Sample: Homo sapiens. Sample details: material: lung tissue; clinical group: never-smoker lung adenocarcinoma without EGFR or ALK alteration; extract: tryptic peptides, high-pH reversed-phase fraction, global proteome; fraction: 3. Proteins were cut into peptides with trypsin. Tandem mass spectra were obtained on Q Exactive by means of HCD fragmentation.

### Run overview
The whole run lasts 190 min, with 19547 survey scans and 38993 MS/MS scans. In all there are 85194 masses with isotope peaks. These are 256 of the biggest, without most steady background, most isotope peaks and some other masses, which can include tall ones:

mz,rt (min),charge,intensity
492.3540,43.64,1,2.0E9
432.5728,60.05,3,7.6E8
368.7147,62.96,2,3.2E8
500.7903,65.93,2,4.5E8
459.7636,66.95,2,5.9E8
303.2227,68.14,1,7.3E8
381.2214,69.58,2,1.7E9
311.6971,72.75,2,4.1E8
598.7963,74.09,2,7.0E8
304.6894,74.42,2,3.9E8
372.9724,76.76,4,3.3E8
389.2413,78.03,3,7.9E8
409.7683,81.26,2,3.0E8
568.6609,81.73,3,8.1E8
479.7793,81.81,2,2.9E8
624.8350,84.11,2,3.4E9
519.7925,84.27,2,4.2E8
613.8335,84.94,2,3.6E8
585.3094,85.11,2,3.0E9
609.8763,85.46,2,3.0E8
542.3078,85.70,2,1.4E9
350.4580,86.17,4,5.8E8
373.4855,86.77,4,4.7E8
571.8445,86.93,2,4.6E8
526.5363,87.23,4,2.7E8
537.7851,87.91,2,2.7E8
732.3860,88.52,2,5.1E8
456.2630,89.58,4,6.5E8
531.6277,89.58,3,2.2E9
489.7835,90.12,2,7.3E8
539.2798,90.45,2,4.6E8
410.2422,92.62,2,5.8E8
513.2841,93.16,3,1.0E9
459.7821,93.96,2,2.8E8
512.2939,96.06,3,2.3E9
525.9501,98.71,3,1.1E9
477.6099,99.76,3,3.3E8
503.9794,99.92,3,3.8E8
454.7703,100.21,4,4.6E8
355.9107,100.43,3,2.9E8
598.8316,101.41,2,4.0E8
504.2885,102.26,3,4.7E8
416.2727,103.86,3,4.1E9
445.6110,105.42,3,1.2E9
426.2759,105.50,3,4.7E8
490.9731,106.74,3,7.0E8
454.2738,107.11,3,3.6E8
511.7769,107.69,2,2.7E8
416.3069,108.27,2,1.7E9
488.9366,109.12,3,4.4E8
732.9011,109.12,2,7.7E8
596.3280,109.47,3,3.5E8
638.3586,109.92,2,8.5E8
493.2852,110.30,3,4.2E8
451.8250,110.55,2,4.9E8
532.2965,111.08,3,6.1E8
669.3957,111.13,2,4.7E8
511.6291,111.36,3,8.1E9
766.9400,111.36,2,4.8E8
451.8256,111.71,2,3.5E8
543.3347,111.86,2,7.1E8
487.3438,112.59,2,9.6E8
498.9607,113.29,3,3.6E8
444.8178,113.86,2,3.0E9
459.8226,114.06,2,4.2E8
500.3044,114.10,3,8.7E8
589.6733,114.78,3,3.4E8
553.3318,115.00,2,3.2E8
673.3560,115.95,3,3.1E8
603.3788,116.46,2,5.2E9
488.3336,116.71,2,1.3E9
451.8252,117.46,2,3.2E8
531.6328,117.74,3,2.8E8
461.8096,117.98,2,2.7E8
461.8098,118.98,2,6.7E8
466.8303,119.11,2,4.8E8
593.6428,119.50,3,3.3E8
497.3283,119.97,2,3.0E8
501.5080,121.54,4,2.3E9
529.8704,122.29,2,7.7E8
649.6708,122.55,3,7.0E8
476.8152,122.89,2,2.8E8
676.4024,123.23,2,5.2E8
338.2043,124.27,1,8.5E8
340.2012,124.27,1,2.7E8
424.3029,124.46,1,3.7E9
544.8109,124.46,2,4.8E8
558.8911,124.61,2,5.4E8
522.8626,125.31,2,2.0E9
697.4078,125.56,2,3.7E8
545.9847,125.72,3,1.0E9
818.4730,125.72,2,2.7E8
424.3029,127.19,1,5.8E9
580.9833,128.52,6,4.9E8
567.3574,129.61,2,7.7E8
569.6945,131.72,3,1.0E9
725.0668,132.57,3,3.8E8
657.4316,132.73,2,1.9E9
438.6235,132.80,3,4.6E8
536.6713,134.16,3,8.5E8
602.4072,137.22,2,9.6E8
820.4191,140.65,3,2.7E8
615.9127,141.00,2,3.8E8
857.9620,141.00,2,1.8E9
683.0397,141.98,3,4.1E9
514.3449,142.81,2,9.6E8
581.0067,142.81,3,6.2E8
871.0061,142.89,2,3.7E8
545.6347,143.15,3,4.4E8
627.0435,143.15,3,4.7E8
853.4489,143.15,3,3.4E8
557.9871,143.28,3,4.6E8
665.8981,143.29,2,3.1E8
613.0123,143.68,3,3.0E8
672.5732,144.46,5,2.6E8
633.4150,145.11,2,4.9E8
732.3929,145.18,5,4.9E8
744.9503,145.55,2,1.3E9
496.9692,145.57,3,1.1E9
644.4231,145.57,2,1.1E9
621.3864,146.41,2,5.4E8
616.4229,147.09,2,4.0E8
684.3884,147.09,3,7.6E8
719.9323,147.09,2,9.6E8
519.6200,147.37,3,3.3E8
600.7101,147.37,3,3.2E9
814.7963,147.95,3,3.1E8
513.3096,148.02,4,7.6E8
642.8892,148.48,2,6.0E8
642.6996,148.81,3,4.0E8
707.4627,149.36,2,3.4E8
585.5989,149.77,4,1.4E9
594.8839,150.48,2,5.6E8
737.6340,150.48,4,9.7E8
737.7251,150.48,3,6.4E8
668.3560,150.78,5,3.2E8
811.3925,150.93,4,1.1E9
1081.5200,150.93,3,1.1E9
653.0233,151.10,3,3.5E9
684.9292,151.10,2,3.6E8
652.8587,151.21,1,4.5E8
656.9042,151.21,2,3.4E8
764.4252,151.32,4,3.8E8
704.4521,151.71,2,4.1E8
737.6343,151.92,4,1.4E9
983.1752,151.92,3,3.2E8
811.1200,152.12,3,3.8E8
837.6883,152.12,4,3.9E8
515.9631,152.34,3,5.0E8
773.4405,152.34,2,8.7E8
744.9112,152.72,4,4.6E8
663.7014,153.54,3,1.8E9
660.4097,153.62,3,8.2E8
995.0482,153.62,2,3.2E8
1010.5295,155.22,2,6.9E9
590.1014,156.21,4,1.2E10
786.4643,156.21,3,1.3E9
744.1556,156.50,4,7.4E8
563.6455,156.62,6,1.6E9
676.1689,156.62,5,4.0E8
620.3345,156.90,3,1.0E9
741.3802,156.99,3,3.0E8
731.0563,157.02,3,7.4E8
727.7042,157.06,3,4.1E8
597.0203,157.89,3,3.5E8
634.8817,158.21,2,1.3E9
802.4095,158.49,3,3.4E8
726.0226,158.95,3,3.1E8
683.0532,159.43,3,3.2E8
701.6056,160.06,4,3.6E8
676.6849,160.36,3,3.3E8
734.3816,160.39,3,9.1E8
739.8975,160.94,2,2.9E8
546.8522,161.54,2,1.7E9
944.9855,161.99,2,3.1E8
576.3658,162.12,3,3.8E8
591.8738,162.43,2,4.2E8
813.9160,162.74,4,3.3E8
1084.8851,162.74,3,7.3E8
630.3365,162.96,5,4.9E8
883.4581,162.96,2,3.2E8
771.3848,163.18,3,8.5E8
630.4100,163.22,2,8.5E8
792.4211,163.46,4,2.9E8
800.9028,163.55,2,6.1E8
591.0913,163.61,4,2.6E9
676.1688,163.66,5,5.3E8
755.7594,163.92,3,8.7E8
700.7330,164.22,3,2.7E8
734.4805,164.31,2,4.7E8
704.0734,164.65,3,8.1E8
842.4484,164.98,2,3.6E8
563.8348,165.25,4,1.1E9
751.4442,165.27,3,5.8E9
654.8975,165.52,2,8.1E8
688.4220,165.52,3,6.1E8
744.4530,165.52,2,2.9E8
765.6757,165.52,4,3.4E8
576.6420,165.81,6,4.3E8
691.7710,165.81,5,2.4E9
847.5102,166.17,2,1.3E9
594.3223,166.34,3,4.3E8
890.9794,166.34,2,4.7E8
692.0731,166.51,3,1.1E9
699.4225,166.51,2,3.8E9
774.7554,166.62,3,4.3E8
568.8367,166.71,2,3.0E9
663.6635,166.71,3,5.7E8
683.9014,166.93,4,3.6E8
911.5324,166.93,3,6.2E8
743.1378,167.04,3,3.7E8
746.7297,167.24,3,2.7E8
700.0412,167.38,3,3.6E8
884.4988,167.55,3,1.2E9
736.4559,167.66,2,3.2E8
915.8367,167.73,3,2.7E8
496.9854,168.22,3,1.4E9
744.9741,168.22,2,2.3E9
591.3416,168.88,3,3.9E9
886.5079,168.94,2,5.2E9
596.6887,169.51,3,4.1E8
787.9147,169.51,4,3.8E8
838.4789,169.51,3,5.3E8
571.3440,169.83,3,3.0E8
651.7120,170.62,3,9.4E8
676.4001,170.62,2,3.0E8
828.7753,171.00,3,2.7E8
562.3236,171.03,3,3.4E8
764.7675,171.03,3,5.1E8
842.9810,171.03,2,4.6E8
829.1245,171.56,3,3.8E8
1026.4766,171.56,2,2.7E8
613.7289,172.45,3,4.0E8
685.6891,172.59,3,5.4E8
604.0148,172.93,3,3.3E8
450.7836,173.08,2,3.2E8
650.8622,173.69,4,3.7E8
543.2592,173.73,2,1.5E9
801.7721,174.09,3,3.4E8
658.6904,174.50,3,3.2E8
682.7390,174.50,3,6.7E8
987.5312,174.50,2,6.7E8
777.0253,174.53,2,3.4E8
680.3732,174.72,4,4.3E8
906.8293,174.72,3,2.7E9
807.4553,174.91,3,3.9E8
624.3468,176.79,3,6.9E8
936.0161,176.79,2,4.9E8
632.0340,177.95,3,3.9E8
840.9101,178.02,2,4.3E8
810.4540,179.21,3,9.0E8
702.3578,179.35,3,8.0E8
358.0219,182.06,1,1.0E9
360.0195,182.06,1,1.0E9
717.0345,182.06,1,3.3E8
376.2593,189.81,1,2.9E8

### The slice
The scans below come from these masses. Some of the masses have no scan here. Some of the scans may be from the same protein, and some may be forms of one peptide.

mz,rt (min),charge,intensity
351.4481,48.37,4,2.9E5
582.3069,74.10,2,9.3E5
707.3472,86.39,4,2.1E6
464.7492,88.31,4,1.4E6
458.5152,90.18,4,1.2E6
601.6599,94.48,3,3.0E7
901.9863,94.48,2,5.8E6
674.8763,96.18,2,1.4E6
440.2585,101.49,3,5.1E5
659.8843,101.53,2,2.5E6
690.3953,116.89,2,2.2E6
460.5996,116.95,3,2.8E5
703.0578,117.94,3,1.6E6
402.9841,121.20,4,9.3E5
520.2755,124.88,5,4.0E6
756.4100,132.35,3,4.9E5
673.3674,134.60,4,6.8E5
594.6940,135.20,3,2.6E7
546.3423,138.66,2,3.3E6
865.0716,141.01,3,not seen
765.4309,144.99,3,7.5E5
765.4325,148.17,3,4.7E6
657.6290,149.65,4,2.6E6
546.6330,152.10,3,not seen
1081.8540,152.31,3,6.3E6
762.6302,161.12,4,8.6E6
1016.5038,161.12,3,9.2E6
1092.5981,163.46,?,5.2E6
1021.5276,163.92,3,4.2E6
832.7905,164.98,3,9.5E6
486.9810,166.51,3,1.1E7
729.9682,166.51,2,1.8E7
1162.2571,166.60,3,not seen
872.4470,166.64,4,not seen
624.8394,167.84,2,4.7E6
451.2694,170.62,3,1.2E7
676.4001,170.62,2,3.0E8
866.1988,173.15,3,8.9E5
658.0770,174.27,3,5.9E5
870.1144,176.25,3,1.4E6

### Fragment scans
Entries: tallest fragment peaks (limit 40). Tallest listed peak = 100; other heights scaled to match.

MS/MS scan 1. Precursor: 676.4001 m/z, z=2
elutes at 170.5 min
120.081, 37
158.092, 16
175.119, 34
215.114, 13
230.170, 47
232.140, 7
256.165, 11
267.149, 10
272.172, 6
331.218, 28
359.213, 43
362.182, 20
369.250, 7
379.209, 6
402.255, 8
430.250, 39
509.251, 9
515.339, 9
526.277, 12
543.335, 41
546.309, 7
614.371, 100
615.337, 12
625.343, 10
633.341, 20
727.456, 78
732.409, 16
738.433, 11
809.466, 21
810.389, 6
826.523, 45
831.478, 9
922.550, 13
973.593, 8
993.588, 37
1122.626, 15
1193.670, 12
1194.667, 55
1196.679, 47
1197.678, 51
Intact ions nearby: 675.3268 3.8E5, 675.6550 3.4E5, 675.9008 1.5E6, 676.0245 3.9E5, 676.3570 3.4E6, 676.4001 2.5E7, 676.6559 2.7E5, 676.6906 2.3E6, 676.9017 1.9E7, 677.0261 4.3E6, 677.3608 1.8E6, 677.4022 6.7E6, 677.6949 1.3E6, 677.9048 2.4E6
ID: [TMT6plex]-EALAIVFFGR (confidence 99%)
From: Amine oxidase [copper-containing] 3 (AOC3, Q16853)
Peak annotations:
120.08  Imm-F
158.09  y1-NH3
175.12  y1
215.11  y2-NH3
230.17  tag ion
232.14  y2
256.17  internal ALA
331.22  a1
359.21  b1
362.18  y3-NH3
369.25  internal ALAI
379.21  y3
402.26  a2
430.25  b2
509.25  y4-NH3
515.34  a3
526.28  y4
543.34  b3
614.37  b4
625.34  y5
727.46  b5
738.43  y6
809.47  y7
826.52  b6
922.55  y8
973.59  b7
993.59  y9
Likely co-fragmented peptide: [TMT6plex]-SGTASVVC[Carbamidomethyl]LLNNFYPR/3 at m/z 676.36, with y2 272.17, b4 546.31, b5 633.34, b6 732.41, y6 810.39, b7 831.48

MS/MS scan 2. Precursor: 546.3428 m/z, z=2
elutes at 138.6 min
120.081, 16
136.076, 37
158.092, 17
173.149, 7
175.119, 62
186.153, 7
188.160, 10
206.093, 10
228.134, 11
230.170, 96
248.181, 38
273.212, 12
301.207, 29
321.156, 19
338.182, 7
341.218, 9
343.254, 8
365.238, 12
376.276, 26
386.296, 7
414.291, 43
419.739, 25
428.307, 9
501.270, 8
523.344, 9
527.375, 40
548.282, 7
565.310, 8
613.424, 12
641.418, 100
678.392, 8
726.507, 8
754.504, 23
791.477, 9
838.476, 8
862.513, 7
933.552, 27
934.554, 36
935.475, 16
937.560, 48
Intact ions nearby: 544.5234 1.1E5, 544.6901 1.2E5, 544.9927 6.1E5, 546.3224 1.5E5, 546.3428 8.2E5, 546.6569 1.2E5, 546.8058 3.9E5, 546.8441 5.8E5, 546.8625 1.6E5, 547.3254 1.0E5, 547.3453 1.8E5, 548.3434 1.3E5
ID: [TMT6plex]-ALLNIYR (confidence 99%)
From: Splicing factor U2AF 35 kDa subunit (U2AF1, Q01081)
Peak annotations:
136.08  Imm-Y
158.09  y1-NH3
175.12  y1
228.13  internal LN
230.17  tag ion
273.21  a1
301.21  b1
321.16  y2-NH3
338.18  y2
341.22  internal LLN
386.30  a2
414.29  b2
527.38  b3
548.28  y4-NH3
565.31  y4
613.42  a4
641.42  b4
678.39  y5
726.51  a5
754.50  b5
791.48  y6

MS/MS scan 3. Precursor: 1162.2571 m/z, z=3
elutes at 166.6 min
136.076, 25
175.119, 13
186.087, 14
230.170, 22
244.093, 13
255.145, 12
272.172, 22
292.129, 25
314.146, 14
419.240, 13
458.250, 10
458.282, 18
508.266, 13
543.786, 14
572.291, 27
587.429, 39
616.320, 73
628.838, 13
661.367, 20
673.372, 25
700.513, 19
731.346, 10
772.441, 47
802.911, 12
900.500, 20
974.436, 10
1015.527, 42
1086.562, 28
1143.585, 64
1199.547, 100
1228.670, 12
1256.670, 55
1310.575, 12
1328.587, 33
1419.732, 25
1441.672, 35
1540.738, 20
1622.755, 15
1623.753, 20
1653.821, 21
ID: [TMT6plex]-LDNTVQDAGLYQGQVLVIEPQNEDGTWPR (confidence 99%)
From: Ubiquitin carboxyl-terminal hydrolase 4 (USP4, Q13107)
Peak annotations:
136.08  Imm-Y
175.12  y1
186.09  internal QG
230.17  tag ion
244.09  internal QD
255.15  y2-NH3
272.17  y2
292.13  internal YQ
314.15  internal QGQ
458.25  y3
458.28  b2
616.32  y5
673.37  b4
731.35  y6
772.44  b5
900.50  b6
974.44  y8
1015.53  b7
1086.56  b8
1143.59  b9
1199.55  y10
1228.67  a10
1256.67  b10
1310.58  y11-H2O
1328.59  y11
1419.73  b11
1441.67  y12
1540.74  y13
1653.82  y14

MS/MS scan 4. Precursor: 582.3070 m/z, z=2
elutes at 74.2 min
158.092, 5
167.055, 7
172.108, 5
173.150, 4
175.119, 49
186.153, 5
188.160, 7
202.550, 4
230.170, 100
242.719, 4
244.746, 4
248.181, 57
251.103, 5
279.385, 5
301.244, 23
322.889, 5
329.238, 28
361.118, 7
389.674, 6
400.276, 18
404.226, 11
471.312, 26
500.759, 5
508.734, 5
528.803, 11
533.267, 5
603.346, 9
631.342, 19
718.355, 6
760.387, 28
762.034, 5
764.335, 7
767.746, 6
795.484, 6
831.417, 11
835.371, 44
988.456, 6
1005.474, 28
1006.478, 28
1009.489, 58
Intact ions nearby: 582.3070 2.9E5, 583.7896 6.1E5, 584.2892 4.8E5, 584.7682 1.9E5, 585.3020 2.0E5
ID: [TMT6plex]-VAAC[Carbamidomethyl]EATGR (confidence 99%)
From: Complement receptor type 2 (CR2, P20023)
Peak annotations:
158.09  y1-NH3
175.12  y1
230.17  tag ion
301.24  a1
329.24  b1
361.12  internal AC[Carbamidomethyl]E
400.28  b2
404.23  y4
471.31  b3
533.27  y5
603.35  a4
631.34  b4
760.39  b5
764.34  y7
831.42  b6
835.37  y8

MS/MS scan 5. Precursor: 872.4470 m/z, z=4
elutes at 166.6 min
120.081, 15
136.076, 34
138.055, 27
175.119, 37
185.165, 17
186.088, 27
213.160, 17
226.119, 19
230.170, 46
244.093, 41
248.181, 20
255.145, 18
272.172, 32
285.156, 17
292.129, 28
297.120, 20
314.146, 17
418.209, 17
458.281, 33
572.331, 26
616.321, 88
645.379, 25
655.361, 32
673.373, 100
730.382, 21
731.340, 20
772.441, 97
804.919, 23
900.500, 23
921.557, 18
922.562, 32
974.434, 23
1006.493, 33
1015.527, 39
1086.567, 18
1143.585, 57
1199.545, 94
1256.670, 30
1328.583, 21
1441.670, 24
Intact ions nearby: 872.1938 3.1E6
ID: [TMT6plex]-LDNTVQDAGLYQGQVLVIEPQNEDGTWPR as its M+2 isotope (confidence 98%)
From: Ubiquitin carboxyl-terminal hydrolase 4 (USP4, Q13107)
Peak annotations:
136.08  Imm-Y
175.12  y1
185.17  internal VL-CO
186.09  internal QG
213.16  internal VL
226.12  internal PQ
230.17  tag ion
244.09  internal QD
255.15  y2-NH3
272.17  y2
285.16  internal GQV
292.13  internal YQ
314.15  internal QGQ
458.28  b2
572.33  b3
616.32  y5
645.38  a4
655.36  b4-H2O
673.37  b4
772.44  b5
900.50  b6
974.43  y8
1015.53  b7
1086.57  b8
1143.59  b9
1199.55  y10
1256.67  b10
1328.58  y11
1441.67  y12

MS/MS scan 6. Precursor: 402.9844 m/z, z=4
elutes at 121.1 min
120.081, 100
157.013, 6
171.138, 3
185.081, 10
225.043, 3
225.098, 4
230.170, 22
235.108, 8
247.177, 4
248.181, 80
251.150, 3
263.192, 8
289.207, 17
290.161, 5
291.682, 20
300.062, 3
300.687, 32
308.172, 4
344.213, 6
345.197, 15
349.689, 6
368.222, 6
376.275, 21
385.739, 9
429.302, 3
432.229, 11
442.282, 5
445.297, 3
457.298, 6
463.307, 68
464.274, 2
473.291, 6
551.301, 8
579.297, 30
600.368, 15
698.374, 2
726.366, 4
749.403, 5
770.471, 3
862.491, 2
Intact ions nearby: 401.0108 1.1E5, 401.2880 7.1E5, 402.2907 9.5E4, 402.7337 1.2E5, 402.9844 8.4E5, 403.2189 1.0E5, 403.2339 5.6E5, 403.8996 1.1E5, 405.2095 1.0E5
ID: [TMT6plex]-FSDFLGLHSK[TMT6plex] (confidence 99%)
From: Sorting nexin-2 (SNX2, O60749)
Peak annotations:
120.08  Imm-F
225.10  internal HS
230.17  tag ion
251.15  internal LH
291.68  y3-H2O²⁺
300.69  y3²⁺
308.17  internal GLH
344.21  y7³⁺
376.28  y1
385.74  y5²⁺
442.28  y6²⁺
445.30  y2-H2O
463.31  y2
464.27  b2
551.30  a3
579.30  b3
600.37  y3
698.37  a4
726.37  b4
770.47  y5

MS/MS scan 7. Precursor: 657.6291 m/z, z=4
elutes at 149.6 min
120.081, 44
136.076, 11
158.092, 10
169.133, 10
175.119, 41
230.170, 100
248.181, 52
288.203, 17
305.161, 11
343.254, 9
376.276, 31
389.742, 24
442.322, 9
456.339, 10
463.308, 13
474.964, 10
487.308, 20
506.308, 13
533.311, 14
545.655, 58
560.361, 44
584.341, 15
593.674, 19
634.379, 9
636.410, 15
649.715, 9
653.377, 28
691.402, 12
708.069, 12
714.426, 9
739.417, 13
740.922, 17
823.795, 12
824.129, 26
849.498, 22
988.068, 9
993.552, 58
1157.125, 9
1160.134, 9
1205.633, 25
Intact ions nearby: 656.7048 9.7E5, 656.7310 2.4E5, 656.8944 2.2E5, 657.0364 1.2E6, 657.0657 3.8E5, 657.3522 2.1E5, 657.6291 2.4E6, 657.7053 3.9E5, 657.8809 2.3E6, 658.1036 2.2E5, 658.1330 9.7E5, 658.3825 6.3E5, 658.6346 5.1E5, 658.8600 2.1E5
ID: [TMT6plex]-WK[TMT6plex]YEK[TMT6plex]PDGSPVFIAFR (confidence 90%)
From: CD166 antigen (ALCAM, Q13740)
Peak annotations:
120.08  Imm-F
136.08  Imm-Y
158.09  y1-NH3
175.12  y1
230.17  tag ion
305.16  y2-NH3
474.96  b5³⁺
487.31  internal EK[TMT6plex]
506.31  y4
533.31  b4²⁺
545.66  b7³⁺
593.67  b9³⁺
653.38  y5
708.07  b12³⁺
849.50  y7
988.07  b11²⁺
993.55  y9
1205.63  y11

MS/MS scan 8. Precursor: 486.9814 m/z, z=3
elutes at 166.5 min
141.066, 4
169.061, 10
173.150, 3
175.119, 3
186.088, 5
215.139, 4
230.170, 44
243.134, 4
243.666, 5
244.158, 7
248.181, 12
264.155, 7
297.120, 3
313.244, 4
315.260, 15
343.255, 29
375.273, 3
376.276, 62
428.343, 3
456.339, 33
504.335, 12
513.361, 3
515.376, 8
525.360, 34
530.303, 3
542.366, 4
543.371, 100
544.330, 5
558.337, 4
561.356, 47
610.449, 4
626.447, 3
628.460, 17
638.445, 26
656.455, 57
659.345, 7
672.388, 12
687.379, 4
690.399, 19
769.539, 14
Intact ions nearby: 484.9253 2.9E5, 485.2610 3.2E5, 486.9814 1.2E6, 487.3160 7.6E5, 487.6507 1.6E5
ID: [TMT6plex]-ILSLLEGQK[TMT6plex] (confidence 99%)
From: Aldehyde dehydrogenase family 3 member A2 (ALDH3A2, P51648)
Peak annotations:
186.09  internal GQ
215.14  internal LE-CO
230.17  tag ion
243.13  internal LE
244.16  y2-NH3²⁺
315.26  a1
343.26  b1
376.28  y1
428.34  a2
456.34  b2
504.34  y2
515.38  a3
525.36  b3-H2O
543.37  b3
544.33  y3-NH3
561.36  y3
628.46  a4
638.45  b4-H2O
656.46  b4
672.39  y4-H2O
690.40  y4
769.54  b5

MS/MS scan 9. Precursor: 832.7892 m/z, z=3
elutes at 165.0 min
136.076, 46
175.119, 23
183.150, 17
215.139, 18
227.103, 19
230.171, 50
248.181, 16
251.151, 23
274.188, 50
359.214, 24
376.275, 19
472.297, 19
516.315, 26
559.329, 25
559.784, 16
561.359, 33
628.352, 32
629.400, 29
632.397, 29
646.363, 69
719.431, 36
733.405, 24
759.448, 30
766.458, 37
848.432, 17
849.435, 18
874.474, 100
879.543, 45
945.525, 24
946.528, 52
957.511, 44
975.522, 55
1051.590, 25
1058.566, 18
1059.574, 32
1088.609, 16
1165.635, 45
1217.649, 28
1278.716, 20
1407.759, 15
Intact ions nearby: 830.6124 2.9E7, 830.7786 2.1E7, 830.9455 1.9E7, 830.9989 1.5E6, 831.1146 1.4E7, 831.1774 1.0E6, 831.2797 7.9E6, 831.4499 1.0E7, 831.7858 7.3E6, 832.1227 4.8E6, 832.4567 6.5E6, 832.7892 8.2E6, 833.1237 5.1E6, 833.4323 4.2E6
ID: [TMT6plex]-ELSSIDTLEINGDIHLLEVR as its M+1 isotope (confidence 99%)
From: Galectin-8 (LGALS8, O00214)
Peak annotations:
175.12  y1
215.14  internal TL
230.17  tag ion
251.15  internal IH
274.19  y2
359.21  b1
472.30  b2
516.32  y4
559.33  b3
628.35  b4-H2O
629.40  y5
646.36  b4
759.45  b5
766.46  y6
874.47  b6
879.54  y7
957.51  b7-H2O
975.52  b7
1051.59  y9
1088.61  b8
1165.64  y10
1217.65  b9
1278.72  y11
1407.76  y12

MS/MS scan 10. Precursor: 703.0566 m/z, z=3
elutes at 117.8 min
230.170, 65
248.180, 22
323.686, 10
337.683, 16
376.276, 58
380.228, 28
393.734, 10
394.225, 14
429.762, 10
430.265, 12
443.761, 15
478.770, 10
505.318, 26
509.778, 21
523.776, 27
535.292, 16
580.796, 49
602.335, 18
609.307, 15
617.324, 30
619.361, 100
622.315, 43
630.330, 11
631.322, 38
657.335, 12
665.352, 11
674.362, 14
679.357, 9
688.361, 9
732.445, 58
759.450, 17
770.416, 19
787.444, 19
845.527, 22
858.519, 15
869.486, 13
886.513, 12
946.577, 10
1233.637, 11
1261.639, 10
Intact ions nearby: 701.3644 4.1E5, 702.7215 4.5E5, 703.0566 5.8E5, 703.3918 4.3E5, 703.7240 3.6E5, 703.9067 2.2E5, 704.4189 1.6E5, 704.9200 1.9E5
ID: [TMT6plex]-RAGC[Carbamidomethyl]IVC[Carbamidomethyl]NTLINEK[TMT6plex] as its M+1 isotope (confidence 99%)
From: Galectin-8 (LGALS8, O00214)
Peak annotations:
230.17  tag ion
337.68  b4²⁺
376.28  y1
394.23  b5²⁺
443.76  b6²⁺
505.32  y2
523.78  b7²⁺
580.80  b8²⁺
602.34  y3-NH3
619.36  y3
622.32  b9-H2O²⁺
631.32  b9²⁺
657.34  b4-NH3
674.36  b4
732.45  y4
759.45  a5
770.42  b5-NH3
787.44  b5
845.53  y5
858.52  a6
869.49  b6-NH3
886.51  b6
946.58  y6
1233.64  a9
1261.64  b9

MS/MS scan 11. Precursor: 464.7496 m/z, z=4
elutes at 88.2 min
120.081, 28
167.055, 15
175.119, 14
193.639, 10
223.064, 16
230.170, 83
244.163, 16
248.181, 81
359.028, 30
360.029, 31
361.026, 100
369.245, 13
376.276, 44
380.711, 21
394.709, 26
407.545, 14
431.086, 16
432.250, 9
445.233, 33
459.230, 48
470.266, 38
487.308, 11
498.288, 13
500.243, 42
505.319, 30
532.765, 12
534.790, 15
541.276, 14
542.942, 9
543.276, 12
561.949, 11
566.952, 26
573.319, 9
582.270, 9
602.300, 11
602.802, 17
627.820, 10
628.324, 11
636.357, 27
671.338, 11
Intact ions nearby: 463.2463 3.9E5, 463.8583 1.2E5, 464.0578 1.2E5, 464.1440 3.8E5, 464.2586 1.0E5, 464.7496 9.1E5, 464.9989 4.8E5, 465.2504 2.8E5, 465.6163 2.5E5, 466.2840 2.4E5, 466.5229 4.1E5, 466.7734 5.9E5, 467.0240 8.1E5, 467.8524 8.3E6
ID: [TMT6plex]-RESGEEFRMEK[TMT6plex] (confidence 99%)
From: Alpha-2-macroglobulin receptor-associated protein (LRPAP1, P30533)
Peak annotations:
120.08  Imm-F
193.64  b1²⁺
230.17  tag ion
376.28  y1
394.71  b5²⁺
407.55  b8³⁺
459.23  b6²⁺
470.27  y5²⁺
487.31  y2-H2O
498.29  b2-NH3
505.32  y2
532.77  b7²⁺
534.79  y6²⁺
602.30  b8-NH3²⁺
627.82  y8²⁺
628.32  y8²⁺ iso1
636.36  y3
671.34  y9²⁺

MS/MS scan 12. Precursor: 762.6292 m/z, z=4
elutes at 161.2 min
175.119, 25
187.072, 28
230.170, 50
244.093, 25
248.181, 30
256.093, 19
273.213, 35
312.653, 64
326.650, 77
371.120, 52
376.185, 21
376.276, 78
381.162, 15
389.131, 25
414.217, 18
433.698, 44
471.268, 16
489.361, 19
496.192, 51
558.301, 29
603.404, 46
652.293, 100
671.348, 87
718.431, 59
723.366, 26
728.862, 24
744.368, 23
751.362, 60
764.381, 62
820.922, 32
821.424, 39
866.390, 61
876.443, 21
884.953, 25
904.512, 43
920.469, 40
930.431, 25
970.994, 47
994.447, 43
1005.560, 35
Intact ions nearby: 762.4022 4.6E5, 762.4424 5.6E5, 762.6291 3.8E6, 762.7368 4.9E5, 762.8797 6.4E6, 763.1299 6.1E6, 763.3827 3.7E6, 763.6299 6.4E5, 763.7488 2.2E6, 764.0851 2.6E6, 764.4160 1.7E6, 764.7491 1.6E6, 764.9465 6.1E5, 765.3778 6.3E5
ID: [TMT6plex]-C[Trioxidation]DRVDQLTAQLADLAARGEGESPQAR (confidence 90%)
From: Vinculin (VCL, P18206)
Peak annotations:
175.12  y1
187.07  internal AD
230.17  tag ion
244.09  internal DQ
326.65  b3²⁺
376.19  b4²⁺
381.16  b1
433.70  b5²⁺
471.27  y4
496.19  b2
558.30  y5
652.29  b3
671.35  y13²⁺
723.37  a4
728.86  y14²⁺
744.37  y7
751.36  b4
764.38  y15²⁺
820.92  y16²⁺
821.42  y16²⁺ iso1
866.39  b5
876.44  y17-NH3²⁺
884.95  y17²⁺
920.47  y18²⁺
930.43  y9
970.99  y19²⁺
994.45  b6

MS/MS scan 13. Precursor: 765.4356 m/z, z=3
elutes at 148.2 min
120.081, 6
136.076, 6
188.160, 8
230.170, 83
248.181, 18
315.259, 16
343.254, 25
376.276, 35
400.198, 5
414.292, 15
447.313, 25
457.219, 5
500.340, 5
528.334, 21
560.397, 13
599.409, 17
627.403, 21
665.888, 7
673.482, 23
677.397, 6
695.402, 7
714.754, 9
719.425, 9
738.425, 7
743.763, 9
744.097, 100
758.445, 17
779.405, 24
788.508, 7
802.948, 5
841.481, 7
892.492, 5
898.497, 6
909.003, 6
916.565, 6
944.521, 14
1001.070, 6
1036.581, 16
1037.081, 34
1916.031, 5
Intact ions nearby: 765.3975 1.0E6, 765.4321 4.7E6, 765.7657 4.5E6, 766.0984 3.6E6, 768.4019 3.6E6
ID: [TMT6plex]-LANVMM[Oxidation]GPYRQDLLAK[TMT6plex] (confidence 90%)
From: Vinculin (VCL, P18206)
Peak annotations:
136.08  Imm-Y
230.17  tag ion
315.26  a1
343.25  b1
376.28  y1
414.29  b2
447.31  y2
500.34  a3
528.33  b3
560.40  y3
599.41  a4
627.40  b4
673.48  y4
695.40  y10²⁺
744.10  p-CH4SO³⁺
758.45  b5
788.51  y5
841.48  b6-CH4SO
898.50  b7-CH4SO
916.57  y6

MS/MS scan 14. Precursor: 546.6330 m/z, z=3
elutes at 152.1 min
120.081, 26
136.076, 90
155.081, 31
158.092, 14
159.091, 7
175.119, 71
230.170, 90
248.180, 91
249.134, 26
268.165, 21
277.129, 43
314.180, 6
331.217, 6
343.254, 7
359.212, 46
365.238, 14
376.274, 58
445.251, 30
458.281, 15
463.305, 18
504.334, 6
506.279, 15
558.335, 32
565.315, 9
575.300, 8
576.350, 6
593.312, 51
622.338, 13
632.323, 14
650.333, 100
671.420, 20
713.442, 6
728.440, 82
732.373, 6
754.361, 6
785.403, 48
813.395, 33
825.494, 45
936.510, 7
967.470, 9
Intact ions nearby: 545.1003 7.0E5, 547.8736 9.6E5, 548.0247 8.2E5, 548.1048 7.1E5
ID: [TMT6plex]-EFSGYPGLLNGVR (confidence 99%)
From: WD repeat-containing protein 89 (WDR89, Q96FK6)
Peak annotations:
120.08  Imm-F
136.08  Imm-Y
155.08  internal PG
158.09  y1-NH3
175.12  y1
230.17  tag ion
268.17  internal PGL
314.18  y3-NH3
331.22  a1
359.21  b1
445.25  y4
506.28  b2
558.34  y5
565.32  a3
575.30  b3-H2O
593.31  b3
622.34  a4
632.32  b4-H2O
650.33  b4
671.42  y6
728.44  y7
785.40  a5
813.40  b5
825.49  y8
967.47  b7

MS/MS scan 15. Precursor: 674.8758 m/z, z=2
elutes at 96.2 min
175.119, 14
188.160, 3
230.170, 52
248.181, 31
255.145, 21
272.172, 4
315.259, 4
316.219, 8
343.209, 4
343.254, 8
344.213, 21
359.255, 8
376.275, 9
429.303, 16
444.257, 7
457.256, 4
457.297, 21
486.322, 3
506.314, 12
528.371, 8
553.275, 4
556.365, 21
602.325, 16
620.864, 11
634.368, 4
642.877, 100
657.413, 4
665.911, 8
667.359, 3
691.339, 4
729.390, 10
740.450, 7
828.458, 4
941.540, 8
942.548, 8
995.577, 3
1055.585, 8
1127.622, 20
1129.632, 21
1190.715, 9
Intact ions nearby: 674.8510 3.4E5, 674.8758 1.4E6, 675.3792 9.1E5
ID: [TMT6plex]-NLVTM[Oxidation]TTAPR (confidence 99%)
From: Amine oxidase [copper-containing] 3 (AOC3, Q16853)
Peak annotations:
175.12  y1
230.17  tag ion
255.15  y2-NH3
272.17  y2
316.22  a1
343.21  y3
344.21  b1
429.30  a2
444.26  y4
457.30  b2
528.37  a3
556.37  b3
642.88  p-CH4SO²⁺
657.41  b4
729.39  y7-CH4SO
740.45  b5-CH4SO
828.46  y8-CH4SO
941.54  y9-CH4SO
942.55  b7-CH4SO

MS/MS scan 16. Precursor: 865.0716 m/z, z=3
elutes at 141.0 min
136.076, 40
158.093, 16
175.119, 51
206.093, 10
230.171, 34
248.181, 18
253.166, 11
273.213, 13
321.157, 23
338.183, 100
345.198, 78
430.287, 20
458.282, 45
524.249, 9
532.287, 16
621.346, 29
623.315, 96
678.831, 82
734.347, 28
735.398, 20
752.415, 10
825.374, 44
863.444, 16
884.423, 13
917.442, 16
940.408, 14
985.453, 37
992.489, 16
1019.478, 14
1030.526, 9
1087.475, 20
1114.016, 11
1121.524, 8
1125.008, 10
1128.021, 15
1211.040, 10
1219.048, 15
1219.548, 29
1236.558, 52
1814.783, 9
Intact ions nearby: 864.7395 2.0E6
ID: [TMT6plex]-DIYNQEEDLRFDSDVGEYR as its M+1 isotope (confidence 99%)
From: HLA class II histocompatibility antigen, DR beta 5 chain (HLA-DRB5, Q30154)
Peak annotations:
136.08  Imm-Y
158.09  y1-NH3
175.12  y1
230.17  tag ion
321.16  y2-NH3
338.18  y2
345.20  b1
430.29  a2
458.28  b2
524.25  y4
532.29  internal DLRF
621.35  b3
623.32  y5
678.83  y11²⁺
825.37  y7
863.44  b5
884.42  b12²⁺
940.41  y8
985.45  b14²⁺
992.49  b6
1087.48  y9
1121.52  b7
1128.02  b17²⁺
1236.56  b8

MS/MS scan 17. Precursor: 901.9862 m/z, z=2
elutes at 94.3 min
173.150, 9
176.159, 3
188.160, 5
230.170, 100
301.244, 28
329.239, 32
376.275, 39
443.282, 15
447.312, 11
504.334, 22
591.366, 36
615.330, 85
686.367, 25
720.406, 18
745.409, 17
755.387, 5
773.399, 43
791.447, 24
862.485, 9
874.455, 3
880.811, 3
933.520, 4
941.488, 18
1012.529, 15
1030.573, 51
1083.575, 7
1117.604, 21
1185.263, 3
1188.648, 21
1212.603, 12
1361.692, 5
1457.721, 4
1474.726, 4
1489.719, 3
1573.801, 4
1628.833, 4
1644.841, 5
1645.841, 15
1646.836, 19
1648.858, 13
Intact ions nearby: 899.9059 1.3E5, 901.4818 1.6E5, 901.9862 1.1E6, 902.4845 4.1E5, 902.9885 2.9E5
ID: [TMT6plex]-VNGDASPAAAESGAK[TMT6plex] (confidence 99%)
From: Myristoylated alanine-rich C-kinase substrate (MARCKS, P29966)
Peak annotations:
230.17  tag ion
301.24  a1
329.24  b1
376.28  y1
443.28  b2
447.31  y2
504.33  y3
591.37  y4
615.33  b4
686.37  b5
720.41  y5
745.41  a6
755.39  b6-H2O
773.40  b6
791.45  y6
862.49  y7
933.52  y8
941.49  b8
1012.53  b9
1030.57  y9
1117.60  y10
1188.65  y11
1212.60  b11
1474.73  y14

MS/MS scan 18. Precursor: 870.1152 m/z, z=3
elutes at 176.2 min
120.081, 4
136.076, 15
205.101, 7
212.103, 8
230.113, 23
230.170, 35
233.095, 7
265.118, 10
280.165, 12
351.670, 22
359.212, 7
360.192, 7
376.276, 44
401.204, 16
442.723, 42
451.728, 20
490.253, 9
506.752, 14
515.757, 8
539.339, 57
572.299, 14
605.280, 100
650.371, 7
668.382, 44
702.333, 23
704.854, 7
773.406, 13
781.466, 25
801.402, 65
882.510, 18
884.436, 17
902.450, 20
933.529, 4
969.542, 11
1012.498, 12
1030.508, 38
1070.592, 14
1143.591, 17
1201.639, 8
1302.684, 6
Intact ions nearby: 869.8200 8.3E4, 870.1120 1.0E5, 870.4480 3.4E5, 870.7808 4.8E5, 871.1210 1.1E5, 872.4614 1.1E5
ID: [TMT6plex]-EMDPVTQLYTMTSTLEYK[TMT6plex] (confidence 99%)
From: CD166 antigen (ALCAM, Q13740)
Peak annotations:
136.08  Imm-Y
205.10  internal TM-CO
212.10  internal TQ-H2O
230.11  internal TQ
230.17  tag ion
233.10  internal TM
265.12  internal YT
359.21  b1
376.28  y1
490.25  b2
539.34  y2
605.28  b3
650.37  y3-H2O
668.38  y3
702.33  b4
773.41  a5
781.47  y4
801.40  b5
882.51  y5
884.44  b6-H2O
902.45  b6
969.54  y6
1012.50  b7-H2O
1030.51  b7
1070.59  y7
1143.59  b8
1201.64  y8
1302.68  y9

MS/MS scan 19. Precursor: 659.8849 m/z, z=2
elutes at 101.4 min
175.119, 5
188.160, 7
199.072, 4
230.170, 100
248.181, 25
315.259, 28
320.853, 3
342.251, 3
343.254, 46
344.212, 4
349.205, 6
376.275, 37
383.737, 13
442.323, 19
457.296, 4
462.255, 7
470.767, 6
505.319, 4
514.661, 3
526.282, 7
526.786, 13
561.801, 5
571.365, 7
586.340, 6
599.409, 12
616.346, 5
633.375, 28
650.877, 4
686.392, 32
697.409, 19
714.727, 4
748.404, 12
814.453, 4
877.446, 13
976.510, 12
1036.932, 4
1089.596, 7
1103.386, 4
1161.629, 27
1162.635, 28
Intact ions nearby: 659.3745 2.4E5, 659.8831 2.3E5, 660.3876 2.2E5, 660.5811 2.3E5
ID: [TMT6plex]-LVEDQEK[TMT6plex] (confidence 99%)
From: B-cell receptor-associated protein 29 (BCAP29, Q9UHQ4)
Peak annotations:
230.17  tag ion
315.26  a1
343.25  b1
376.28  y1
442.32  b2
505.32  y2
571.37  b3
616.35  y3-NH3
633.38  y3
650.88  p-H2O²⁺
686.39  b4
748.40  y4
814.45  b5
877.45  y5
976.51  y6

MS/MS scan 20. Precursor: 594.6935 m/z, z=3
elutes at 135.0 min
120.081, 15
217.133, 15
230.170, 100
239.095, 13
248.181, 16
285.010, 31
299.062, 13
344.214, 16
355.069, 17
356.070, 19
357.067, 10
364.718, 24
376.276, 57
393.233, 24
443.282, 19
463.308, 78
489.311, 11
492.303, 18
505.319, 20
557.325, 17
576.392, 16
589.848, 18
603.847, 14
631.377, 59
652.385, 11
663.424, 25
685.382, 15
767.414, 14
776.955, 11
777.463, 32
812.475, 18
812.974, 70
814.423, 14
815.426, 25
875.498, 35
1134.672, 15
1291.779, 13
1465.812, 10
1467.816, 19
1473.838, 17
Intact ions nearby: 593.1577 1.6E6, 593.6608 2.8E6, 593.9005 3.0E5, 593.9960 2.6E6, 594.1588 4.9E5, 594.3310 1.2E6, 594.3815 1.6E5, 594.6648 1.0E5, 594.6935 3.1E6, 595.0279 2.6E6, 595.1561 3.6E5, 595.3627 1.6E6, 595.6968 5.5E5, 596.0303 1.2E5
ID: [TMT6plex]-YVRPFLNSISK[TMT6plex] (confidence 99%)
From: 26S proteasome non-ATPase regulatory subunit 11 (PSMD11, O00231)
Peak annotations:
120.08  Imm-F
230.17  tag ion
364.72  b4-NH3²⁺
376.28  y1
393.23  b1
463.31  y2
492.30  b2
576.39  y3
603.85  b8²⁺
631.38  b3-NH3
663.42  y4
777.46  y5
875.50  b5-NH3
1134.67  y8
Likely co-fragmented peptide: [TMT6plex]-NVNQEVVDFEK[TMT6plex]/3 at m/z 593.66, with b2 443.28, y2 505.32, b3 557.33, y3 652.39, b4 685.38, y4 767.41, b5 814.42

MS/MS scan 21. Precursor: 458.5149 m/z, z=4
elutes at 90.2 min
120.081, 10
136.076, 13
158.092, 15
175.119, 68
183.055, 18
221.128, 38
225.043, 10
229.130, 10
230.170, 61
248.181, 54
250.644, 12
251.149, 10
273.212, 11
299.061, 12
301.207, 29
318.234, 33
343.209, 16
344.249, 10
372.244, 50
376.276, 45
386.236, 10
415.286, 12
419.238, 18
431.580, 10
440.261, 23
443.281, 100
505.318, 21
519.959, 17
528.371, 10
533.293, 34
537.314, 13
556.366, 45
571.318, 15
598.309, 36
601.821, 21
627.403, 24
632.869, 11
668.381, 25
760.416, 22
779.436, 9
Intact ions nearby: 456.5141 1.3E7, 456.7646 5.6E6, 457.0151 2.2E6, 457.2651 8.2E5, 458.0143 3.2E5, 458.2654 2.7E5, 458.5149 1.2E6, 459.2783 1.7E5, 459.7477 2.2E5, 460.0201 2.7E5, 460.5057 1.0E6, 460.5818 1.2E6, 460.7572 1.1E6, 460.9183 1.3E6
ID: [TMT6plex]-AAALAHLDRGSPPPAR as its M+2 isotope (confidence 99%)
From: Amine oxidase [copper-containing] 3 (AOC3, Q16853) (or a close relative)
Peak annotations:
158.09  y1-NH3
175.12  y1
229.13  y2-NH3
230.17  tag ion
251.15  internal HL
273.21  a1
301.21  b1
343.21  y3
344.25  a2
372.24  b2
415.29  a3
419.24  y8²⁺
431.58  b11³⁺
440.26  y4
443.28  b3
528.37  a4
533.29  y10²⁺
537.31  y5
556.37  b4
601.82  y11²⁺
627.40  b5

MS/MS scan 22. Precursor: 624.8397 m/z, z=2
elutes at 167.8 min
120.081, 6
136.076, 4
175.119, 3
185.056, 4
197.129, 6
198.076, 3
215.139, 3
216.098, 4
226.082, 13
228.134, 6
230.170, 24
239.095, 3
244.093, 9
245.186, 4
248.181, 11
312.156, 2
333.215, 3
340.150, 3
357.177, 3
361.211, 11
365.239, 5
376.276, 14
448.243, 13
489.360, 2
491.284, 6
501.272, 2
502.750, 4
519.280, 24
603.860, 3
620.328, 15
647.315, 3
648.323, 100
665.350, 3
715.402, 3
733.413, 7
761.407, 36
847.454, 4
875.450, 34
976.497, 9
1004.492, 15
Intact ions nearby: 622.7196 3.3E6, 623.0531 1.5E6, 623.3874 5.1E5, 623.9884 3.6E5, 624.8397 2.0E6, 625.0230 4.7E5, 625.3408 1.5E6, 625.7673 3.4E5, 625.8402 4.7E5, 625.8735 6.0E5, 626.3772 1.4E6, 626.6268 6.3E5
ID: [TMT6plex]-MSAEINEII (confidence 99%)
From: Vinculin (VCL, P18206)
Peak annotations:
216.10  internal NE-CO
226.08  internal NE-H2O
228.13  internal IN
230.17  tag ion
244.09  internal NE
245.19  y2
333.22  a1
357.18  internal EIN
361.21  b1
448.24  b2
491.28  a3
501.27  b3-H2O
519.28  b3
620.33  a4
648.32  b4
733.41  a5
761.41  b5
847.45  a6
875.45  b6
976.50  a7
1004.49  b7

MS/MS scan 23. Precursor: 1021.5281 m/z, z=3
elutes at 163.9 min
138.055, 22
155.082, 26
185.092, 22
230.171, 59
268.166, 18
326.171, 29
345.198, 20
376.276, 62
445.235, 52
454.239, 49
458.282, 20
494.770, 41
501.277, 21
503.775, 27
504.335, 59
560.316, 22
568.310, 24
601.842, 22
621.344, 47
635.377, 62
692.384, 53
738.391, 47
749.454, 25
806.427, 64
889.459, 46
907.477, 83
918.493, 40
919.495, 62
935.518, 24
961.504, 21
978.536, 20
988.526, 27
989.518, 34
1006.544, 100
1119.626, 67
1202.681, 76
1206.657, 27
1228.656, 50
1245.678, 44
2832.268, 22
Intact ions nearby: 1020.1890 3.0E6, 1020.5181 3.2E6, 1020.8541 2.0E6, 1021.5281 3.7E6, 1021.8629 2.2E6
ID: [TMT6plex]-DLYANTVLSGGSTM[Oxidation]YPGIADRMQK[TMT6plex] (confidence 95%)
From: Beta-actin-like protein 2 (ACTBL2, Q562R1)
Peak annotations:
155.08  internal PG
230.17  tag ion
268.17  internal PGI
345.20  b1
376.28  y1
458.28  b2
504.34  y2
621.34  b3
635.38  y3
692.38  b4
806.43  b5
889.46  b6-H2O
907.48  b6
988.53  b7-H2O
989.52  b7-NH3
1006.54  b7
1119.63  b8
1206.66  b9
1245.68  b10-H2O

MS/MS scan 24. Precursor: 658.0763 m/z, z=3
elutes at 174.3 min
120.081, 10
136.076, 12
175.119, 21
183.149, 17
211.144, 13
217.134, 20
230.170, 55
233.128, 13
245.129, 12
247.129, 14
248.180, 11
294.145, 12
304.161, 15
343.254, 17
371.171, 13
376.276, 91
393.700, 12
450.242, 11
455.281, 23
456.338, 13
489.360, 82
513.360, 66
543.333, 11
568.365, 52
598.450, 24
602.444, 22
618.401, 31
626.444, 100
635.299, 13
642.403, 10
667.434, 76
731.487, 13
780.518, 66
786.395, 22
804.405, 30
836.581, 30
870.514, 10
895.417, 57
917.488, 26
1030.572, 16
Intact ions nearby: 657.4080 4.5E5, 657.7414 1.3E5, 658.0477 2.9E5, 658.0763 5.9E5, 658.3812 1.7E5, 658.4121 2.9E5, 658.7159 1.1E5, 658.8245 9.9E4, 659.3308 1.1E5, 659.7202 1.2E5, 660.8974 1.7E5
ID: [TMT6plex]-SNTQGSILINLLLK[TMT6plex] (confidence 90%)
From: ATR-interacting protein (ATRIP, Q8WXE1)
Peak annotations:
230.17  tag ion
376.28  y1
489.36  y2
602.44  y3
786.40  b6-H2O
804.41  b6
917.49  b7
1030.57  b8

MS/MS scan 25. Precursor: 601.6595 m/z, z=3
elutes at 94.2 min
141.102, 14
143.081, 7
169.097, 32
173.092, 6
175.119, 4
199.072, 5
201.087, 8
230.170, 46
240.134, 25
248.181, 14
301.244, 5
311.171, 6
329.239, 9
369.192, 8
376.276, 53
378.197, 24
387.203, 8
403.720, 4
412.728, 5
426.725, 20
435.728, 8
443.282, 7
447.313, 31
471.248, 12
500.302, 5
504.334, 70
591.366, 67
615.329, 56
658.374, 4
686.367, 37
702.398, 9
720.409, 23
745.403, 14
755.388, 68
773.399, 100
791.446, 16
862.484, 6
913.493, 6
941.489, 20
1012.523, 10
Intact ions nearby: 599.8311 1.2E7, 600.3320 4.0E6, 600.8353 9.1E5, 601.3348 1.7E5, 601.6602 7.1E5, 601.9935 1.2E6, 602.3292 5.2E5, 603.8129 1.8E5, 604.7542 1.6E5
Same neutral mass as scan 17, at another charge and at about the same time. The peaks in common include that scan's b9, y1, y2, y3, y4, y5, y6 and y7.
ID: [TMT6plex]-VNGDASPAAAESGAK[TMT6plex] (confidence 99%)
From: Myristoylated alanine-rich C-kinase substrate (MARCKS, P29966)
Peak annotations:
141.10  internal PA-CO
143.08  internal AA
169.10  internal PA
173.09  internal AE-CO
201.09  internal AE
230.17  tag ion
240.13  internal PAA
301.24  a1
311.17  internal PAAA
329.24  b1
376.28  y1
443.28  b2
447.31  y2
500.30  b3
504.33  y3
591.37  y4
615.33  b4
658.37  a5
686.37  b5
702.40  y5-H2O
720.41  y5
745.40  a6
755.39  b6-H2O
773.40  b6
791.45  y6
862.48  y7
913.49  a8
941.49  b8
1012.52  b9

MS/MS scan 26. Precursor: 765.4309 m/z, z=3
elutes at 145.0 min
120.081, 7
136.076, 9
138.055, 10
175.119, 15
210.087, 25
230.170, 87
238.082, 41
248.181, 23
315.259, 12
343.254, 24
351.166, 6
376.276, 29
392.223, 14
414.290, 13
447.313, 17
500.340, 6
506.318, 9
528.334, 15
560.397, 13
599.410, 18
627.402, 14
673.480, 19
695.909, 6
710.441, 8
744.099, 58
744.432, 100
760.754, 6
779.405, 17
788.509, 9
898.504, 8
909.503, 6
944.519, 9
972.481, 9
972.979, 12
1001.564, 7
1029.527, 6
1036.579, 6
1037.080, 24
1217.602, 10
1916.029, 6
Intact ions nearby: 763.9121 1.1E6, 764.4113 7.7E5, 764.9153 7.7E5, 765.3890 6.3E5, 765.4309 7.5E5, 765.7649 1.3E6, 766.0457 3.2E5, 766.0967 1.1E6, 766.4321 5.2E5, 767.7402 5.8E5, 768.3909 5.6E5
Same precursor as scan 13, but 3 min earlier. A modification may sit on another residue here, which would move the fragments between the two sites. Recurring here: scan 13's b2, b3, b4, y1, y2, y3, y4 and y5.
ID: [TMT6plex]-LANVM[Oxidation]MGPYRQDLLAK[TMT6plex] (confidence 50%) or [TMT6plex]-LANVMM[Oxidation]GPYRQDLLAK[TMT6plex] (confidence 50%)
From: Vinculin (VCL, P18206)
Peak annotations (best match):
136.08  Imm-Y
230.17  tag ion
315.26  a1
343.25  b1
376.28  y1
414.29  b2
447.31  y2
500.34  a3
528.33  b3
560.40  y3
599.41  a4
627.40  b4
673.48  y4
710.44  b5-CH4SO
744.10  p-CH4SO³⁺
744.43  p-CH4SO³⁺ iso1
788.51  y5
898.50  b7-CH4SO

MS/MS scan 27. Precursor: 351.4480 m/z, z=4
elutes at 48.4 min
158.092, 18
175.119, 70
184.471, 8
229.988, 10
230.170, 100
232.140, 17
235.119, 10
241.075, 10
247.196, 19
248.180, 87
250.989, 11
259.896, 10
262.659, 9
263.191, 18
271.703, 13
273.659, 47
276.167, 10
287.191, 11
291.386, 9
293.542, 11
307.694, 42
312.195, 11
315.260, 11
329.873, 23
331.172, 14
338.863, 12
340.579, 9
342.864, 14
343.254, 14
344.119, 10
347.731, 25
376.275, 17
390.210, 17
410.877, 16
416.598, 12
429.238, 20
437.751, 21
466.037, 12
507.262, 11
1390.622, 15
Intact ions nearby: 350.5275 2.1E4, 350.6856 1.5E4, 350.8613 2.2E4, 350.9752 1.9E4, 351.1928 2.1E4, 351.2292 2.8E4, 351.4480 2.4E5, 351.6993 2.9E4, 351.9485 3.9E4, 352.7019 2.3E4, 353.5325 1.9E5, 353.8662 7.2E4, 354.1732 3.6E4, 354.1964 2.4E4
ID: [TMT6plex]-IRDQDRNTR (confidence 99%)
From: SWI/SNF-related matrix-associated actin-dependent regulator of chromatin subfamily B member 1 (SMARCB1, Q12824)
Peak annotations:
158.09  y1-NH3
175.12  y1
230.17  tag ion
273.66  y4²⁺
276.17  y2
307.69  b3²⁺
315.26  a1
331.17  y5²⁺
343.25  b1
390.21  y3
429.24  b5²⁺

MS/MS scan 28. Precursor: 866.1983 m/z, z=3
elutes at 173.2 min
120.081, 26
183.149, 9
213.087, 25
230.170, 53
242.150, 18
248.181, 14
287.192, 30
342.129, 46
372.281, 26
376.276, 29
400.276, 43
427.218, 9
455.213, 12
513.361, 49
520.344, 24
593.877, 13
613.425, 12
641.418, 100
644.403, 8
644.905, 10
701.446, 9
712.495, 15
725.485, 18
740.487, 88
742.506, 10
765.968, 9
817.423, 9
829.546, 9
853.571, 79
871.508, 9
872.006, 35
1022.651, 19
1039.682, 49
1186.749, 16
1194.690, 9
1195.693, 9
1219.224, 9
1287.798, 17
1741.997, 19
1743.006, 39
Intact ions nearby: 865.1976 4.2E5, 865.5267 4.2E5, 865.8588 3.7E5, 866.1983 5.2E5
ID: [TMT6plex]-GILQVLPDEITFPLSPLRK[TMT6plex] as its M+2 isotope (confidence 99%)
From: Isoform 5 of Synaptotagmin-like protein 2 (SYTL2, Q9HCH5-7)
Peak annotations:
120.08  Imm-F
213.09  internal PD
230.17  tag ion
242.15  internal LQ
287.19  b1
342.13  internal PDE
372.28  a2
376.28  y1
400.28  b2
455.21  internal LPDE
513.36  b3
520.34  y7²⁺
593.88  y8²⁺
613.43  a4
641.42  b4
644.40  y9²⁺
644.91  y9²⁺ iso1
712.50  a5
725.49  y4-NH3
740.49  b5
829.55  y5
853.57  b6
871.51  y13²⁺
872.01  y13²⁺ iso1
1022.65  y7-NH3
1039.68  y7
1186.75  y8
1194.69  b9
1195.69  b9 iso1
1287.80  y9
1742.00  y13
1743.01  y13 iso1

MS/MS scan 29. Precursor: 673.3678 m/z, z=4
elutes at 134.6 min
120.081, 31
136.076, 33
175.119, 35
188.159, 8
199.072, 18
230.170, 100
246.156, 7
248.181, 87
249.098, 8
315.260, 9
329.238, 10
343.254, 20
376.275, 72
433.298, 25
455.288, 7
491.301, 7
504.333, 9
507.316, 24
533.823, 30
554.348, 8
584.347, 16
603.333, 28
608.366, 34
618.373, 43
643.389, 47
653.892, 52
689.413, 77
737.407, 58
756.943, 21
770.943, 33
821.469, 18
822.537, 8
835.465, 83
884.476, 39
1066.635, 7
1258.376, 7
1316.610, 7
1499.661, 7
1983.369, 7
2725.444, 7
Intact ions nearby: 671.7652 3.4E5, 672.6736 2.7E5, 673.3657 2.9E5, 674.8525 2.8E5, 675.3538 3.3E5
ID: [TMT6plex]-ILLRNPGNQAAYEHFETMK[TMT6plex] (confidence 99%)
From: Vinculin (VCL, P18206)
Peak annotations:
120.08  Imm-F
136.08  Imm-Y
230.17  tag ion
315.26  a1
343.25  b1
376.28  y1
507.32  y2
554.35  b8²⁺
608.37  y3
618.37  b9²⁺
653.89  b10²⁺
689.41  b11²⁺
737.41  y4
770.94  b12²⁺
822.54  b5-NH3
835.47  b13²⁺
884.48  y5

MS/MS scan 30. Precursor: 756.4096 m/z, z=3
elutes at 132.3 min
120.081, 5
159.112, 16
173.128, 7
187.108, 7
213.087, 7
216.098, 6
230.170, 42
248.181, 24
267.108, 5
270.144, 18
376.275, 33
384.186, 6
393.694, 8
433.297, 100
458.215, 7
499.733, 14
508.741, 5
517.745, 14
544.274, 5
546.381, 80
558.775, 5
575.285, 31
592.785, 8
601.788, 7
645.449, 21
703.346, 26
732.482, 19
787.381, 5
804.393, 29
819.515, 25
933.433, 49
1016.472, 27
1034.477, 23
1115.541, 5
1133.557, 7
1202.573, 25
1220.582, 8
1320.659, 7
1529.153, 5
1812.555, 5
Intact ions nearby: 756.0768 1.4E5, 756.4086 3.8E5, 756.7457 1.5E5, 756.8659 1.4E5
ID: [TMT6plex]-ETDQTETVSVQSSVLGK[TMT6plex] as its M+1 isotope (confidence 98%)
From: Transcription factor SPT20 homolog (SUPT20H, Q8NEM7)
Peak annotations:
159.11  internal VS-CO
187.11  internal VS
216.10  internal QS
230.17  tag ion
376.28  y1
433.30  y2
546.38  y3
575.29  b3
645.45  y4
703.35  b4
732.48  y5
804.39  b5
819.52  y6
933.43  b6
1016.47  b7-H2O
1034.48  b7
1115.54  b8-H2O
1133.56  b8
1202.57  b9-H2O
1220.58  b9

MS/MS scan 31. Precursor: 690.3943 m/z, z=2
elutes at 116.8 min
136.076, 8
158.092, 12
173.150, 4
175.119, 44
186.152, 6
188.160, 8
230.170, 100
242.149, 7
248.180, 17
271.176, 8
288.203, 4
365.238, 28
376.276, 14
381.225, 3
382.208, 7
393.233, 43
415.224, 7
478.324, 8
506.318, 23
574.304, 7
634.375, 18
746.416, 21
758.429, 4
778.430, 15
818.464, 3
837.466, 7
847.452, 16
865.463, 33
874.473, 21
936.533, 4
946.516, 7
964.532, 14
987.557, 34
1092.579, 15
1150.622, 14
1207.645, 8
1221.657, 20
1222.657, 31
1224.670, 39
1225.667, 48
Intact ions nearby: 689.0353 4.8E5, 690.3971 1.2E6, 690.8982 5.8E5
ID: [TMT6plex]-YLQGSSVQLR (confidence 99%)
From: Vasorin (VASN, Q6EMK4)
Peak annotations:
136.08  Imm-Y
158.09  y1-NH3
175.12  y1
230.17  tag ion
242.15  internal LQ
271.18  y2-NH3
288.20  y2
365.24  a1
393.23  b1
478.32  a2
506.32  b2
634.38  b3
746.42  y7
778.43  b5
837.47  a6
847.45  b6-H2O
865.46  b6
874.47  y8
936.53  a7
946.52  b7-H2O
964.53  b7
987.56  y9
1092.58  b8

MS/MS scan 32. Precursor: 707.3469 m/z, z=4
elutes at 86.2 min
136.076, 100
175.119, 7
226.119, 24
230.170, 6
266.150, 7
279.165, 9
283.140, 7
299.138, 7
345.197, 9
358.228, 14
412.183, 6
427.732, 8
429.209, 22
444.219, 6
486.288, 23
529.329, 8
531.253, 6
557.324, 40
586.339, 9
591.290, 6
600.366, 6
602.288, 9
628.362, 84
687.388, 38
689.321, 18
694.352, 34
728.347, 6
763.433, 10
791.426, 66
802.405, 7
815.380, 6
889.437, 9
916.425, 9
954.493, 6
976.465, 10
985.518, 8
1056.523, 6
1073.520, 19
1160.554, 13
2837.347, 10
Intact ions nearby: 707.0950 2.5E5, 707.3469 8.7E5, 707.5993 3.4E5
ID: [TMT6plex]-QQAAYYAQTSPQGM[Oxidation]PQHPPAPQGQ (confidence 90%)
From: Far upstream element-binding protein 1 (FUBP1, Q96AE4)
Peak annotations:
136.08  Imm-Y
226.12  internal PQ
230.17  tag ion
266.15  internal PPA
283.14  internal PQG
358.23  b1
412.18  y4-NH3
429.21  y4
486.29  b2
529.33  a3
557.32  b3
600.37  a4
602.29  y11²⁺
628.36  b4
694.35  y7
763.43  a5
791.43  b5
954.49  b6
1056.52  y10

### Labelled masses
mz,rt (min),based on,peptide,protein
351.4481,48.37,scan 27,[TMT6plex]-IRDQDRNTR,SMARCB1
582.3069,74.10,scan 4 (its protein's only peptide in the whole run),[TMT6plex]-VAAC[Carbamidomethyl]EATGR,CR2 (rests on one peptide)
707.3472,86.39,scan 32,[TMT6plex]-QQAAYYAQTSPQGM[Oxidation]PQHPPAPQGQ,FUBP1
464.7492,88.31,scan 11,[TMT6plex]-RESGEEFRMEK[TMT6plex],LRPAP1
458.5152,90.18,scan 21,[TMT6plex]-AAALAHLDRGSPPPAR as its M+2 isotope,AOC3 (or a close relative)
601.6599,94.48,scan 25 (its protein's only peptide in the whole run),[TMT6plex]-VNGDASPAAAESGAK[TMT6plex],MARCKS (rests on one peptide)
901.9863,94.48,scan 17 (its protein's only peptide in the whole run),[TMT6plex]-VNGDASPAAAESGAK[TMT6plex],MARCKS (rests on one peptide)
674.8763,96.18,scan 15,[TMT6plex]-NLVTM[Oxidation]TTAPR,AOC3
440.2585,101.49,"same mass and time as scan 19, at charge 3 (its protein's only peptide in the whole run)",[TMT6plex]-LVEDQEK[TMT6plex],BCAP29 (rests on one peptide)
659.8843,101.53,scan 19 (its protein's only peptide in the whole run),[TMT6plex]-LVEDQEK[TMT6plex],BCAP29 (rests on one peptide)
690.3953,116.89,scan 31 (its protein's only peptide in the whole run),[TMT6plex]-YLQGSSVQLR,VASN (rests on one peptide)
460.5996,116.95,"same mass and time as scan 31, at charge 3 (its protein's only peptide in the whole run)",[TMT6plex]-YLQGSSVQLR,VASN (rests on one peptide)
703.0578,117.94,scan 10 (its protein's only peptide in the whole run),[TMT6plex]-RAGC[Carbamidomethyl]IVC[Carbamidomethyl]NTLINEK[TMT6plex] as its M+1 isotope,LGALS8 (rests on one peptide)
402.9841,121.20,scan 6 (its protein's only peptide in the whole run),[TMT6plex]-FSDFLGLHSK[TMT6plex],SNX2 (rests on one peptide)
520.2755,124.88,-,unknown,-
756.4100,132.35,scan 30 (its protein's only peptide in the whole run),[TMT6plex]-ETDQTETVSVQSSVLGK[TMT6plex] as its M+1 isotope,SUPT20H (rests on one peptide)
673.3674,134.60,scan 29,[TMT6plex]-ILLRNPGNQAAYEHFETMK[TMT6plex],VCL
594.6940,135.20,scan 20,[TMT6plex]-YVRPFLNSISK[TMT6plex],PSMD11
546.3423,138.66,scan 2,[TMT6plex]-ALLNIYR,U2AF1
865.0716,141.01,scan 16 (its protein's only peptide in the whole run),[TMT6plex]-DIYNQEEDLRFDSDVGEYR as its M+1 isotope,HLA-DRB5 (rests on one peptide)
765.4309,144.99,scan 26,[TMT6plex]-LANVM[Oxidation]MGPYRQDLLAK[TMT6plex] (site uncertain),VCL
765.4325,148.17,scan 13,[TMT6plex]-LANVMM[Oxidation]GPYRQDLLAK[TMT6plex],VCL
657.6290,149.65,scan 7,[TMT6plex]-WK[TMT6plex]YEK[TMT6plex]PDGSPVFIAFR,ALCAM
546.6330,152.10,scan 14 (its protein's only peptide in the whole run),[TMT6plex]-EFSGYPGLLNGVR,WDR89 (rests on one peptide)
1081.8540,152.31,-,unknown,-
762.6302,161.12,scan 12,[TMT6plex]-C[Trioxidation]DRVDQLTAQLADLAARGEGESPQAR,VCL
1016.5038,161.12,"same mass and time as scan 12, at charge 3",[TMT6plex]-C[Trioxidation]DRVDQLTAQLADLAARGEGESPQAR,VCL
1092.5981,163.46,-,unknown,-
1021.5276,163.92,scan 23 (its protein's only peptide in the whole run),[TMT6plex]-DLYANTVLSGGSTM[Oxidation]YPGIADRMQK[TMT6plex],ACTBL2 (rests on one peptide)
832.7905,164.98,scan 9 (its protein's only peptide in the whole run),[TMT6plex]-ELSSIDTLEINGDIHLLEVR as its M+1 isotope,LGALS8 (rests on one peptide)
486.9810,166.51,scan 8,[TMT6plex]-ILSLLEGQK[TMT6plex],ALDH3A2
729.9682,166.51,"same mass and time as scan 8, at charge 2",[TMT6plex]-ILSLLEGQK[TMT6plex],ALDH3A2
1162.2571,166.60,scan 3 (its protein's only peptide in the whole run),[TMT6plex]-LDNTVQDAGLYQGQVLVIEPQNEDGTWPR,USP4 (rests on one peptide)
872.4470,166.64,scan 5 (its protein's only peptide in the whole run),[TMT6plex]-LDNTVQDAGLYQGQVLVIEPQNEDGTWPR as its M+2 isotope,USP4 (rests on one peptide)
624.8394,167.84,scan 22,[TMT6plex]-MSAEINEII,VCL
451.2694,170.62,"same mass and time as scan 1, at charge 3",[TMT6plex]-EALAIVFFGR,AOC3
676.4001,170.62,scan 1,[TMT6plex]-EALAIVFFGR,AOC3
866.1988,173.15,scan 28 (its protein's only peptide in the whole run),[TMT6plex]-GILQVLPDEITFPLSPLRK[TMT6plex] as its M+2 isotope,SYTL2 (rests on one peptide)
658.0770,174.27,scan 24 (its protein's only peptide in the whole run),[TMT6plex]-SNTQGSILINLLLK[TMT6plex],ATRIP (rests on one peptide)
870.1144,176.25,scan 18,[TMT6plex]-EMDPVTQLYTMTSTLEYK[TMT6plex],ALCAM

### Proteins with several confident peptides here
- Scans 1, 15 and 21: 3 peptides of Amine oxidase [copper-containing] 3 (AOC3, Q16853). These scans cover residues 107-132 and 207-216 of its 763 residues. 1 of the peptides could also come from a close relative.
- Scans 7 and 18: 2 peptides of CD166 antigen (ALCAM, Q13740). These scans cover residues 56-71 and 191-208 of its 583 residues.
- Scans 9 and 10: 2 peptides of Galectin-8 (LGALS8, O00214). These scans cover residues 72-85 and 296-315 of its 317 residues.
- Scans 12, 13, 22, 26 and 29: 4 peptides of Vinculin (VCL, P18206). These scans cover residues 237-245, 529-570 and 681-699 of its 1134 residues.